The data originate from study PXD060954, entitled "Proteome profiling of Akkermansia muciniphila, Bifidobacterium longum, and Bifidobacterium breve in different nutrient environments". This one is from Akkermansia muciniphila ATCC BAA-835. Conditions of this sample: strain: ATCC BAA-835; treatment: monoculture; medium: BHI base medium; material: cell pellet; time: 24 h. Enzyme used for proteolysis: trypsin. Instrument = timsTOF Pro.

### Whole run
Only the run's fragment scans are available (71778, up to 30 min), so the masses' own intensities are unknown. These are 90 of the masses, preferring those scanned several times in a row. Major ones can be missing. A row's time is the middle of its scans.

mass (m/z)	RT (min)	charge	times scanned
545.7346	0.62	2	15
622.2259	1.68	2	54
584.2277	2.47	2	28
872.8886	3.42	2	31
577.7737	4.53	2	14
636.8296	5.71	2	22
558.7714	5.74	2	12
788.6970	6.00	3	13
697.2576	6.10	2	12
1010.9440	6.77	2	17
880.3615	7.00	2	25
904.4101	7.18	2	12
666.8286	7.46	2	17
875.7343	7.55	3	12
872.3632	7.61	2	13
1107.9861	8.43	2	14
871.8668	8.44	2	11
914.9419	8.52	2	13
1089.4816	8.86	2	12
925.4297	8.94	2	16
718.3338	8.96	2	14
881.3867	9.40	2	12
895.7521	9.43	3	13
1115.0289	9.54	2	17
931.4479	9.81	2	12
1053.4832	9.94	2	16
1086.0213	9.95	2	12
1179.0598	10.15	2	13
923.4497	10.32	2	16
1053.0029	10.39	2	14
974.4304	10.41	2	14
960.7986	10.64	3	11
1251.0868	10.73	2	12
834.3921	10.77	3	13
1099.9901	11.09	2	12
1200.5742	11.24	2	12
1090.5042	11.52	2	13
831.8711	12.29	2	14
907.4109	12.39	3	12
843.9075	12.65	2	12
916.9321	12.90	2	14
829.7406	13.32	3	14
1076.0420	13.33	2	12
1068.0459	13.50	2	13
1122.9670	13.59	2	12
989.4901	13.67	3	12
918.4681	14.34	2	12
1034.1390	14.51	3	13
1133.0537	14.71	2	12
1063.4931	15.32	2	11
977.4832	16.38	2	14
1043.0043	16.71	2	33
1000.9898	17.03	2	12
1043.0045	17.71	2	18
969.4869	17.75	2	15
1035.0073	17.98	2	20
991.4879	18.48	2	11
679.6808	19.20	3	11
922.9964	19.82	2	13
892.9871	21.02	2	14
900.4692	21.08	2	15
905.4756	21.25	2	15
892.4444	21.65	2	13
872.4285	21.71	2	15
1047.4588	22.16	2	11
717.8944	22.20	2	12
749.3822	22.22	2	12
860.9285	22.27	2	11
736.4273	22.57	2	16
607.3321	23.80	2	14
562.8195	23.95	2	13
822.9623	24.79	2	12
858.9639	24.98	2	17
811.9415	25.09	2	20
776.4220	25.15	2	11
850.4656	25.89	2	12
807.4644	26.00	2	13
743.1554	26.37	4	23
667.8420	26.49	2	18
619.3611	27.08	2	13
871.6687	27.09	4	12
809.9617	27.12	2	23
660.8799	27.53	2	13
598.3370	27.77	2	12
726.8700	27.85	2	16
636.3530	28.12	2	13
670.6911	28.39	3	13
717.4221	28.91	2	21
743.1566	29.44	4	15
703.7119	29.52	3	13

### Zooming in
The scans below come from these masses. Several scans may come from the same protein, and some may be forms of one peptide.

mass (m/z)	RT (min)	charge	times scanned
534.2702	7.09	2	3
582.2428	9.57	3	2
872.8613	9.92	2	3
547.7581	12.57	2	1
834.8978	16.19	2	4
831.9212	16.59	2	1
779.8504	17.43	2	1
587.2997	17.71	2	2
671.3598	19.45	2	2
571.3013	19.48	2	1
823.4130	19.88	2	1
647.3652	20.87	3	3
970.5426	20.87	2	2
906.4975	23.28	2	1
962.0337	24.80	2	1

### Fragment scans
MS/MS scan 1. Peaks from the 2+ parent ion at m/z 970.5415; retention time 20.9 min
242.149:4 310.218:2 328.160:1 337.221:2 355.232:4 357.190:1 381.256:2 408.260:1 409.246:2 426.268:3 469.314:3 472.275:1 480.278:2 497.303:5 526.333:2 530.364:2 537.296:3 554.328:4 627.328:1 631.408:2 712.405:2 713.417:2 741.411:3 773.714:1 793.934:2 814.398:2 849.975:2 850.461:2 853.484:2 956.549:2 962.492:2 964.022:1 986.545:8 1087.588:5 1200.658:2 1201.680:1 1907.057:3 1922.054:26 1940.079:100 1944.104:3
Labelled peaks: 530.364 y5, 631.408 y6 +T, 986.545 y9 +PEE, 1087.588 y10 +T, 1200.658 y11 +L, 849.975 y16^2+, 242.149 b2 +QL, 355.232 b3 +L, 426.268 b4 +A, 497.303 b5 +A, 554.328 b6 +G, 853.484 b8 +WL, 337.221 b3-H2O, 408.260 b4-H2O, 409.246 b4-NH3, 480.278 b5-NH3, 537.296 b6-NH3, 469.314 a5, 526.333 a6, 1940.079 prec, 357.190 internal-GWL
Putative peptide: QLLAAGWLTPEETAALKK (confident)
From: 2-oxoisovalerate dehydrogenase subunit alpha (Amuc_0887, B2UQI5)

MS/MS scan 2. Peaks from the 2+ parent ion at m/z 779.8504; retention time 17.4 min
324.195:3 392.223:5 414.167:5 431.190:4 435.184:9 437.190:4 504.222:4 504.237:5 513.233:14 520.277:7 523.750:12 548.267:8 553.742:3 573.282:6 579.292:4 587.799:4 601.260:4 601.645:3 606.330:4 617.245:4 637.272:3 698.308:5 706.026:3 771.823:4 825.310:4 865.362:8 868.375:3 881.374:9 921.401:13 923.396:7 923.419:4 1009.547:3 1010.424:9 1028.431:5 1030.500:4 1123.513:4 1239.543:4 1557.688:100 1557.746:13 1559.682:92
Labelled peaks: none made
Putative peptide: no confident match

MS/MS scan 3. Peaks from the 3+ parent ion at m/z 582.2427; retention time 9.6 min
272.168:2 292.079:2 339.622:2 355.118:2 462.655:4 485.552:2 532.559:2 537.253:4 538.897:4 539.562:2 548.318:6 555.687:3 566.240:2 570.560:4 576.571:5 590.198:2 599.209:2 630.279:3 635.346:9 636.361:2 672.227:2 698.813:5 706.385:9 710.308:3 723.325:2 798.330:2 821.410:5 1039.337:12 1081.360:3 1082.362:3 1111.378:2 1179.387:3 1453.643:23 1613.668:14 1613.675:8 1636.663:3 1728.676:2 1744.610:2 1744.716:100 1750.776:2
Labelled peaks: 272.168 y2 +PR, 548.318 y4 +YI, 635.346 y5 +S, 706.385 y6 +A, 821.410 y7 +D, 537.253 y9^2+ +HD, 630.279 y11^2+ +GE, 698.813 y12^2+ +H, 1453.643 y13 +G, 1613.675 y14 +C[Carbamidomethyl], 292.079 b2 +MC[Carbamidomethyl], 672.227 b6, 462.655 b8^2+ +HD, 1039.337 b9 +D, 555.687 b10^2+ +A, 599.209 b11^2+ +S, 798.330 y14-H2O^2+, 1179.387 b11-H2O, 590.198 b11-H2O^2+, 576.571 prec-NH3^3+, 1744.716 prec, 355.118 internal-C[Carbamidomethyl]GH
Putative peptide: MC[Carbamidomethyl]GHGEHDDASYIPR (confident)
From: 2-oxoisovalerate dehydrogenase subunit alpha (Amuc_0887, B2UQI5)

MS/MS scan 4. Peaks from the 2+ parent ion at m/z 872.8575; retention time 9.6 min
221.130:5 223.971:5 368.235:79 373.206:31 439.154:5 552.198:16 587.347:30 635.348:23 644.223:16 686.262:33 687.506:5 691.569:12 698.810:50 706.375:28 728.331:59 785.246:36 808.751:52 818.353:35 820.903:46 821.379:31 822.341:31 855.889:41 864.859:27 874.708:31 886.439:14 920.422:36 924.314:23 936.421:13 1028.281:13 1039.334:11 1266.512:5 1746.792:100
Same neutral mass as scan 3, in a different charge state and at about the same time. The peaks in common include scan 3's b9, y5, y6 and y12^2+.
Labelled peaks: 635.348 y5, 706.375 y6 +A, 698.810 y12^2+, 924.314 b8, 1039.334 b9 +D, 368.235 y3-NH3, 439.154 internal-GEHD
Putative peptide: MC[Carbamidomethyl]GHGEHDDASYIPR (fairly confident)
From: 2-oxoisovalerate dehydrogenase subunit alpha (Amuc_0887, B2UQI5)

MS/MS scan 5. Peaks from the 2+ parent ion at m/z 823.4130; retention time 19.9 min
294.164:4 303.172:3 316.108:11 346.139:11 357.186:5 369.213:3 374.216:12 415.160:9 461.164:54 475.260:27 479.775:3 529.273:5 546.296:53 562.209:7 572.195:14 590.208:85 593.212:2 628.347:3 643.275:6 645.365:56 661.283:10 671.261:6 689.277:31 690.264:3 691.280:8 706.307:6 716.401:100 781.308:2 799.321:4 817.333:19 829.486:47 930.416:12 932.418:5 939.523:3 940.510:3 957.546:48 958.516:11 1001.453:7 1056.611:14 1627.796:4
Labelled peaks: 374.216 y3 +AQR, 475.260 y4 +T, 546.296 y5 +A, 645.365 y6 +V, 716.401 y7 +A, 829.486 y8 +L, 957.546 y9 +Q, 1056.611 y10 +V, 346.139 b3 +[Gln->pyro-Glu]-QYA, 461.164 b4 +D, 590.208 b5 +E, 689.277 b6 +V, 817.333 b7 +Q, 930.416 b8 +L, 1001.453 b9 +A, 357.186 y3-NH3, 529.273 y5-NH3, 940.510 y9-NH3, 572.195 b5-H2O, 671.261 b6-H2O, 799.321 b7-H2O, 562.209 a5, 661.283 a6
Putative peptide: [Gln->pyro-Glu]-QYADEVQLAVATAQR (confident)
From: 2-oxoisovalerate dehydrogenase subunit alpha (Amuc_0887, B2UQI5)

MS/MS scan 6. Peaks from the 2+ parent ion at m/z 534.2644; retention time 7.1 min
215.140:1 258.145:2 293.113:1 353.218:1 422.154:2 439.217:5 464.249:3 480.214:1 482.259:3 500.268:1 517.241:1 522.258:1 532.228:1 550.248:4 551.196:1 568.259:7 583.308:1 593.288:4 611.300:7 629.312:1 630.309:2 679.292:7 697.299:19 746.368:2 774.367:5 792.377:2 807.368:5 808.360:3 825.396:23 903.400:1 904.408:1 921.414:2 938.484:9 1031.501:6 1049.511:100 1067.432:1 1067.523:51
Labelled peaks: 439.217 y3 +YEK, 568.259 y4 +E, 697.299 y5 +E, 825.396 y6 +K, 938.484 y7 +L, 500.268 b4, 629.312 b5 +E, 792.377 b6 +Y, 921.414 b7 +E, 258.145 y2-H2O, 550.248 y4-H2O, 679.292 y5-H2O, 808.360 y6-NH3, 353.218 b3-H2O, 482.259 b4-H2O, 611.300 b5-H2O, 774.367 b6-H2O, 903.400 b7-H2O, 904.408 b7-NH3, 215.140 a2, 1067.523 prec, 422.154 internal-EEY, 551.196 internal-EEYE
Putative peptide: ELKEEYEK (confident)
From: 2-oxoisovalerate dehydrogenase subunit alpha (Amuc_0887, B2UQI5)

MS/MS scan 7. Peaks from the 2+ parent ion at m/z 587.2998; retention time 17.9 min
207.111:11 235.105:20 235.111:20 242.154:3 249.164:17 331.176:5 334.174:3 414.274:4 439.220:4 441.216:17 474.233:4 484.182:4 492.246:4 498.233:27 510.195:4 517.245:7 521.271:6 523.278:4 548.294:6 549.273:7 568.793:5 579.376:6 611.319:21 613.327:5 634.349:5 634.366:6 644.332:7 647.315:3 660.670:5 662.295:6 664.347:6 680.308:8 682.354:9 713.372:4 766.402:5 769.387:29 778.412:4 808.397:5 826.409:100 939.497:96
Labelled peaks: 441.216 y3 +YMK, 498.233 y4 +G, 611.319 y5 +L, 682.354 y6 +A, 769.387 y7 +S, 826.409 y8 +G, 939.497 y9 +L, 235.105 b2 +AY, 492.246 b5 +LGS, 808.397 y8-H2O, 474.233 b5-H2O, 207.111 a2, 334.174 internal-YLG
Putative peptide: AYLGSALGYMK (confident)
From: 2-oxoisovalerate dehydrogenase subunit alpha (Amuc_0887, B2UQI5)

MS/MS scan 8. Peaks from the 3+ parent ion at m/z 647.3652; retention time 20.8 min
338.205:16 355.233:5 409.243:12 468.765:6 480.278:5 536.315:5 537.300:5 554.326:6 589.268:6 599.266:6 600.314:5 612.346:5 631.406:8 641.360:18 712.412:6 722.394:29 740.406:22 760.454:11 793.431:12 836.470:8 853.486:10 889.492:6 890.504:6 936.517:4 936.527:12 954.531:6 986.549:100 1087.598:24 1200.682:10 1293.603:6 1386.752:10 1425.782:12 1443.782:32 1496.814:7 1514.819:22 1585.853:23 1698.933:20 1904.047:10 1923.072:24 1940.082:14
Same neutral mass as scan 1, in a different charge state and at about the same time. The peaks in common include scan 1's b3, b6, b8, y6, y9, y10 and y11.
Labelled peaks: 631.406 y6, 760.454 y7 +E, 889.492 y8 +E, 986.549 y9 +P, 1087.598 y10 +T, 1200.682 y11 +L, 1386.752 y12 +W, 1443.782 y13 +G, 722.394 y13^2+, 1514.819 y14 +A, 1585.853 y15 +A, 793.431 y15^2+, 1698.933 y16 +L, 355.233 b3 +QLL, 554.326 b6 +AAG, 740.406 b7 +W, 853.486 b8 +L, 954.531 b9 +T, 1425.782 y13-H2O, 1496.814 y14-H2O, 338.205 b3-NH3, 409.243 b4-NH3, 480.278 b5-NH3, 536.315 b6-H2O, 537.300 b6-NH3, 836.470 b8-NH3, 936.527 b9-H2O, 712.412 a7, 641.360 prec-H2O^3+, 1940.082 prec, 599.266 internal-PEETAA
Putative peptide: QLLAAGWLTPEETAALKK (confident)
From: 2-oxoisovalerate dehydrogenase subunit alpha (Amuc_0887, B2UQI5)

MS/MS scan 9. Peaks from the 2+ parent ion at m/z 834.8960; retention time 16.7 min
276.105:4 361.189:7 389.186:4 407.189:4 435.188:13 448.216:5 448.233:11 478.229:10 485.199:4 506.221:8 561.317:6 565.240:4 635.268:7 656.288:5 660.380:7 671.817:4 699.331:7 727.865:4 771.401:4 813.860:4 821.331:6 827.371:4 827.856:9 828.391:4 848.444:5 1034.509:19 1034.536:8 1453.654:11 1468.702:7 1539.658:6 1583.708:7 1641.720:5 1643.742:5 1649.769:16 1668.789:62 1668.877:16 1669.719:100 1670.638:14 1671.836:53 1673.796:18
Labelled peaks: 448.233 y4, 561.317 y5 +I, 660.380 y6 +V, 1034.536 y10, 699.331 y13^2+ +YAE, 1468.702 y14 +A, 435.188 b4, 506.221 b5 +A, 635.268 b6 +E, 821.331 b8 +GE, 407.189 a4, 478.229 a5, 1668.789 prec
Putative peptide: AEAYAEGESTVIAMAR (confident)
From: Uncharacterized protein (Amuc_0901, B2UQJ9)

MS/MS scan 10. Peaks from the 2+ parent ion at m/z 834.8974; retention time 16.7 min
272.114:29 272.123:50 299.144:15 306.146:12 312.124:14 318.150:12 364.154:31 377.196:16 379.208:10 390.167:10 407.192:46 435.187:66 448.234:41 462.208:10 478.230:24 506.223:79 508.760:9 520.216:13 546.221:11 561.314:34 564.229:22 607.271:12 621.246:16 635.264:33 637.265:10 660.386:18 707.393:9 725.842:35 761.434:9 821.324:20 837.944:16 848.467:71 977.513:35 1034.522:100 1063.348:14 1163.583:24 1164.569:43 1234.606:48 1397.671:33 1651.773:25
Same precursor as scan 9 and at about the same time. The peaks in common include scan 9's b4, b5, b6, b8, y4, y5, y6 and y10.
Labelled peaks: 377.196 y3 +MAR, 448.234 y4 +A, 561.314 y5 +I, 660.386 y6 +V, 761.434 y7 +T, 848.467 y8 +S, 977.513 y9 +E, 1034.522 y10 +G, 1163.583 y11 +E, 1234.606 y12 +A, 1397.671 y13 +Y, 272.123 b3 +AEA, 435.187 b4 +Y, 506.223 b5 +A, 635.264 b6 +E, 821.324 b8 +GE, 508.760 y10-H2O^2+, 725.842 y14-H2O^2+, 407.192 a4, 478.230 a5, 607.271 a6, 306.146 internal-AYA
Putative peptide: AEAYAEGESTVIAMAR (confident)
From: Uncharacterized protein (Amuc_0901, B2UQJ9)

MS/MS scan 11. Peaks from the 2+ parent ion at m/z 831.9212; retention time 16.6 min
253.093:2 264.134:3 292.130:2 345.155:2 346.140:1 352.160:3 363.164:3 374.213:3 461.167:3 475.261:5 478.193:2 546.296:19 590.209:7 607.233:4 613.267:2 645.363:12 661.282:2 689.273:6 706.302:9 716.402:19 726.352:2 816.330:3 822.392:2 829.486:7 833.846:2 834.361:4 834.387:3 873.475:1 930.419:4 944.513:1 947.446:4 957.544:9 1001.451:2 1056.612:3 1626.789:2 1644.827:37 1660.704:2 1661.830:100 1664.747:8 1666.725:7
Compared with scan 5, the neutral mass is about 17.02 Da heavier. The peaks in common include that scan's y3, y4, y5, y6, y7, y8, y9 and y10. Shifted by that mass: that scan's b3 to 363.164, b4 to 478.193, b5 to 607.233, b6 to 706.302, b7 to 834.361.
Labelled peaks: 374.213 y3 +AQR, 475.261 y4 +T, 546.296 y5 +A, 645.363 y6 +V, 716.402 y7 +A, 829.486 y8 +L, 957.544 y9 +Q, 1056.612 y10 +V, 292.130 b2 +QY, 363.164 b3 +A, 478.193 b4 +D, 607.233 b5 +E, 706.302 b6 +V, 834.361 b7 +Q, 947.446 b8 +L, 345.155 b3-H2O, 346.140 b3-NH3, 461.167 b4-NH3, 590.209 b5-NH3, 689.273 b6-NH3, 930.419 b8-NH3, 1001.451 b9-NH3, 264.134 a2
Putative peptide: QYADEVQLAVATAQR (confident)
From: 2-oxoisovalerate dehydrogenase subunit alpha (Amuc_0887, B2UQI5)

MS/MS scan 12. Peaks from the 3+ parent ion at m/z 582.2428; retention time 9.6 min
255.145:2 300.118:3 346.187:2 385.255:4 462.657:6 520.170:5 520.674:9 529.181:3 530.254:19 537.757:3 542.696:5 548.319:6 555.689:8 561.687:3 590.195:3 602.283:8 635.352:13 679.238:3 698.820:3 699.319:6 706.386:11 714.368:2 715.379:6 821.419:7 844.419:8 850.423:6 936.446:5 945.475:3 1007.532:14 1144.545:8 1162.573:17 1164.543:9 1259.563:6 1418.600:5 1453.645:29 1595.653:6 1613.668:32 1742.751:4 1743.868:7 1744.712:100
The same precursor as scan 3 and at about the same time. Shared peaks include scan 3's b10^2+, y4, y5, y6, y7, y12^2+, y13 and y14.
Labelled peaks: 385.255 y3 +IPR, 548.319 y4 +Y, 635.352 y5 +S, 706.386 y6 +A, 821.419 y7 +D, 936.446 y8 +D, 1259.563 y11 +GEH, 698.820 y12^2+ +H, 1453.645 y13 +G, 1613.668 y14 +C[Carbamidomethyl], 462.657 b8^2+, 520.170 b9^2+ +D, 555.689 b10^2+ +A, 255.145 y2-NH3, 1595.653 y14-H2O, 590.195 b11-H2O^2+, 1744.712 prec
Putative peptide: MC[Carbamidomethyl]GHGEHDDASYIPR (confident)
From: 2-oxoisovalerate dehydrogenase subunit alpha (Amuc_0887, B2UQI5)

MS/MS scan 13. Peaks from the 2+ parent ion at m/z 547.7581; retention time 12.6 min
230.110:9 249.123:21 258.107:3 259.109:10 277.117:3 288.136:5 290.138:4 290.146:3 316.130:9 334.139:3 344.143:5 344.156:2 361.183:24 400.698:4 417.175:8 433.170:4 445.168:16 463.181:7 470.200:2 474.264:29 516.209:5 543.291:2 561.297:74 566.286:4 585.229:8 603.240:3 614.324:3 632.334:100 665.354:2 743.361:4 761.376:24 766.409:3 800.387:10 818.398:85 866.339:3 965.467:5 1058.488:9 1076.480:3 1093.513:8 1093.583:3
Labelled peaks: 290.146 y2 +DR, 361.183 y3 +A, 474.264 y4 +L, 561.297 y5 +S, 632.334 y6 +A, 761.376 y7 +E, 818.398 y8 +G, 965.467 y9 +F, 277.117 b2 +EF, 334.139 b3 +G, 463.181 b4 +E, 344.156 y3-NH3, 543.291 y5-H2O, 614.324 y6-H2O, 743.361 y7-H2O, 800.387 y8-H2O, 400.698 y8-H2O^2+, 259.109 b2-H2O, 316.130 b3-H2O, 445.168 b4-H2O, 516.209 b5-H2O, 603.240 b6-H2O, 249.123 a2, 258.107 internal-GEA
Putative peptide: EFGEASLADR (confident)
From: 2-oxoisovalerate dehydrogenase subunit alpha (Amuc_0887, B2UQI5)

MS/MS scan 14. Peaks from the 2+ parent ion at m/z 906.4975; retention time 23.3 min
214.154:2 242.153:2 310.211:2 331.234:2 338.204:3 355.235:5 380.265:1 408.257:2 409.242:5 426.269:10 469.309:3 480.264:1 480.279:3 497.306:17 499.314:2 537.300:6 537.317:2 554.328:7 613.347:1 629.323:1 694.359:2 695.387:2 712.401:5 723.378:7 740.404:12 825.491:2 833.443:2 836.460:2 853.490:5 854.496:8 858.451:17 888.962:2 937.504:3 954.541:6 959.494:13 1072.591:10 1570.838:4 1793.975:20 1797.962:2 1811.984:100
Relative to scan 1, this peptide measures about 128.09 Da lighter. Shared peaks include scan 1's b2, b3, b4, b5, b6 and b8. Moved by the same mass: that scan's y9 to 858.451 (y8 here), y10 to 959.494 (y9 here), y11 to 1072.591 (y10 here).
Labelled peaks: 331.234 y3 +ALK, 858.451 y8, 959.494 y9 +T, 480.264 y9^2+, 1072.591 y10 +L, 1570.838 y15, 242.153 b2 +QL, 355.235 b3 +L, 426.269 b4 +A, 497.306 b5 +A, 554.328 b6 +G, 740.404 b7 +W, 853.490 b8 +L, 954.541 b9 +T, 338.204 b3-NH3, 408.257 b4-H2O, 409.242 b4-NH3, 480.279 b5-NH3, 537.300 b6-NH3, 723.378 b7-NH3, 836.460 b8-NH3, 937.504 b9-NH3, 214.154 a2, 469.309 a5, 825.491 a8, 1811.984 prec
Putative peptide: QLLAAGWLTPEETAALK (confident)
From: 2-oxoisovalerate dehydrogenase subunit alpha (Amuc_0887, B2UQI5)

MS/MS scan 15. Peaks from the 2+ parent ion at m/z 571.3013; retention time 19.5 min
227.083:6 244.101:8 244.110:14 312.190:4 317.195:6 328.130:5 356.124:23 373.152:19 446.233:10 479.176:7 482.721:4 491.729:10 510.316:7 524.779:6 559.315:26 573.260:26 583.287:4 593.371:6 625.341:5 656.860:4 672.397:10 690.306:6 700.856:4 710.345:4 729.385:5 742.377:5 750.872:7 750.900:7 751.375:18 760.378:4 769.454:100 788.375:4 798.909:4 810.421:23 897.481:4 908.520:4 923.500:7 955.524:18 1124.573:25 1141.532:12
Labelled peaks: 317.195 y3 +AAR, 446.233 y4 +E, 559.315 y5 +I, 672.397 y6 +I, 769.454 y7 +P, 955.524 y9 +GE, 244.110 b2 +WG, 373.152 b3 +E, 583.287 b5 +PI
Putative peptide: WGEPIIEAAR (confident)
From: 2-oxoisovalerate dehydrogenase subunit alpha (Amuc_0887, B2UQI5)

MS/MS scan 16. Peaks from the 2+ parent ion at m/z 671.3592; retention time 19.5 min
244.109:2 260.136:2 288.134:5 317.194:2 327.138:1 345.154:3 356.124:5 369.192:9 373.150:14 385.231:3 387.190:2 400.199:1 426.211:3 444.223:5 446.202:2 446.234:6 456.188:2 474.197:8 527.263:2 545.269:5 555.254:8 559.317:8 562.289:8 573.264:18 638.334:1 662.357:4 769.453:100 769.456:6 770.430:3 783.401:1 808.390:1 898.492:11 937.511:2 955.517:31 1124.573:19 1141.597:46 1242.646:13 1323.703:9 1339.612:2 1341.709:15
Relative to scan 15, the neutral mass is about 200.12 Da heavier. Shared peaks include that scan's y3, y4, y5, y7 and y9. Moved by the same mass: scan 15's b2 to 444.223 (b4 here), b3 to 573.264 (b5 here), b5 to 783.401 (b7 here).
Labelled peaks: 317.194 y3 +AAR, 446.234 y4 +E, 559.317 y5 +I, 769.456 y7 +PI, 385.231 y7^2+, 898.492 y8 +E, 955.517 y9 +G, 1141.597 y10 +W, 1242.646 y11 +T, 444.223 b4, 573.264 b5 +E, 783.401 b7 +PI, 937.511 y9-H2O, 1124.573 y10-NH3, 369.192 b3-H2O, 426.211 b4-H2O, 555.254 b5-H2O, 545.269 a5, 662.357 prec-H2O^2+, 1341.709 prec, 244.109 internal-WG, 288.134 internal-TW, 345.154 internal-TWG, 373.150 internal-WGE, 474.197 internal-TWGE
Putative peptide: VTWGEPIIEAAR (confident)
From: 2-oxoisovalerate dehydrogenase subunit alpha (Amuc_0887, B2UQI5)

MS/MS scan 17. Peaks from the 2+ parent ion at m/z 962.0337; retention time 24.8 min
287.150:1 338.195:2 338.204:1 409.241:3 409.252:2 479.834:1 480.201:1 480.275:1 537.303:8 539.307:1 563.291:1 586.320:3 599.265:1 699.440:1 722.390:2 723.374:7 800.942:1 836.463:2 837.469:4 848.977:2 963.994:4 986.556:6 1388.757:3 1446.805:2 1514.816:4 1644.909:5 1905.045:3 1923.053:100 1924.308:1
Compared with scan 1, the neutral mass is about 17.02 Da lighter. The peaks in common include scan 1's y9. Shifted by that mass: that scan's b5 to 480.275, b6 to 537.303, b8 to 836.463.
Labelled peaks: 986.556 y9, 722.390 y13^2+, 1514.816 y14 +A, 338.204 b3 +[Gln->pyro-Glu]-QLL, 409.241 b4 +A, 480.275 b5 +A, 537.303 b6 +G, 723.374 b7 +W, 836.463 b8 +L, 1923.053 prec, 599.265 internal-PEETAA
Putative peptide: [Gln->pyro-Glu]-QLLAAGWLTPEETAALKK (fairly confident)
From: 2-oxoisovalerate dehydrogenase subunit alpha (Amuc_0887, B2UQI5)

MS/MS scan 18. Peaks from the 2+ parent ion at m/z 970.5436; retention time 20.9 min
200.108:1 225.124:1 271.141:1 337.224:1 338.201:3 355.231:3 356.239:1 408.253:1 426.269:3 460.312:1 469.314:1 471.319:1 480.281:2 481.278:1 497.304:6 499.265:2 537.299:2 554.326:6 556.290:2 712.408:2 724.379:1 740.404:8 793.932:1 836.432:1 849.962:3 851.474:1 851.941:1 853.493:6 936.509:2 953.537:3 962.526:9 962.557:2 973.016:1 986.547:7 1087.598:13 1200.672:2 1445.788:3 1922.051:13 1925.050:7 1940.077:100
The same neutral mass as scan 8, at another charge and at about the same time. The peaks in common include scan 8's b3, b6, b7, b8, y9, y10 and y11.
Labelled peaks: 986.547 y9, 1087.598 y10 +T, 1200.672 y11 +L, 849.962 y16^2+, 355.231 b3 +QLL, 426.269 b4 +A, 497.304 b5 +A, 554.326 b6 +G, 740.404 b7 +W, 853.493 b8 +L, 225.124 b2-NH3, 337.224 b3-H2O, 338.201 b3-NH3, 408.253 b4-H2O, 480.281 b5-NH3, 537.299 b6-NH3, 936.509 b9-H2O, 469.314 a5, 712.408 a7, 1940.077 prec
Putative peptide: QLLAAGWLTPEETAALKK (fairly confident)
From: 2-oxoisovalerate dehydrogenase subunit alpha (Amuc_0887, B2UQI5)

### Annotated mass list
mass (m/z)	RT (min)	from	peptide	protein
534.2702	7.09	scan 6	ELKEEYEK	2-oxoisovalerate dehydrogenase subunit alpha (B2UQI5)
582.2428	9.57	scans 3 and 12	MC[Carbamidomethyl]GHGEHDDASYIPR	2-oxoisovalerate dehydrogenase subunit alpha (B2UQI5)
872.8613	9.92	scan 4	MC[Carbamidomethyl]GHGEHDDASYIPR	2-oxoisovalerate dehydrogenase subunit alpha (B2UQI5)
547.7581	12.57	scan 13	EFGEASLADR	2-oxoisovalerate dehydrogenase subunit alpha (B2UQI5)
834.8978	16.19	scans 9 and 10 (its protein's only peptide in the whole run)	AEAYAEGESTVIAMAR	Uncharacterized protein (B2UQJ9) (rests on one peptide)
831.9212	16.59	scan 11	QYADEVQLAVATAQR	2-oxoisovalerate dehydrogenase subunit alpha (B2UQI5)
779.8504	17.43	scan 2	no label	-
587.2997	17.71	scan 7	AYLGSALGYMK	2-oxoisovalerate dehydrogenase subunit alpha (B2UQI5)
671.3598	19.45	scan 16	VTWGEPIIEAAR	2-oxoisovalerate dehydrogenase subunit alpha (B2UQI5)
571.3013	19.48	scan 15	WGEPIIEAAR	2-oxoisovalerate dehydrogenase subunit alpha (B2UQI5)
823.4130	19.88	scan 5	[Gln->pyro-Glu]-QYADEVQLAVATAQR	2-oxoisovalerate dehydrogenase subunit alpha (B2UQI5)
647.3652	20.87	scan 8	QLLAAGWLTPEETAALKK	2-oxoisovalerate dehydrogenase subunit alpha (B2UQI5)
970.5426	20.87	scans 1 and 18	QLLAAGWLTPEETAALKK	2-oxoisovalerate dehydrogenase subunit alpha (B2UQI5)
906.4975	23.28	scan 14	QLLAAGWLTPEETAALK	2-oxoisovalerate dehydrogenase subunit alpha (B2UQI5)
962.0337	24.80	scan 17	[Gln->pyro-Glu]-QLLAAGWLTPEETAALKK	2-oxoisovalerate dehydrogenase subunit alpha (B2UQI5)

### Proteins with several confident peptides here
- Scans 1, 3, 4, 5, 6, 7, 8, 11, 12, 13, 14, 15, 16, 17 and 18: 9 peptides of 2-oxoisovalerate dehydrogenase subunit alpha (Amuc_0887, B2UQI5). These scans cover residues 59-81, 174-183, 229-251 and 261-293 of its 312 residues.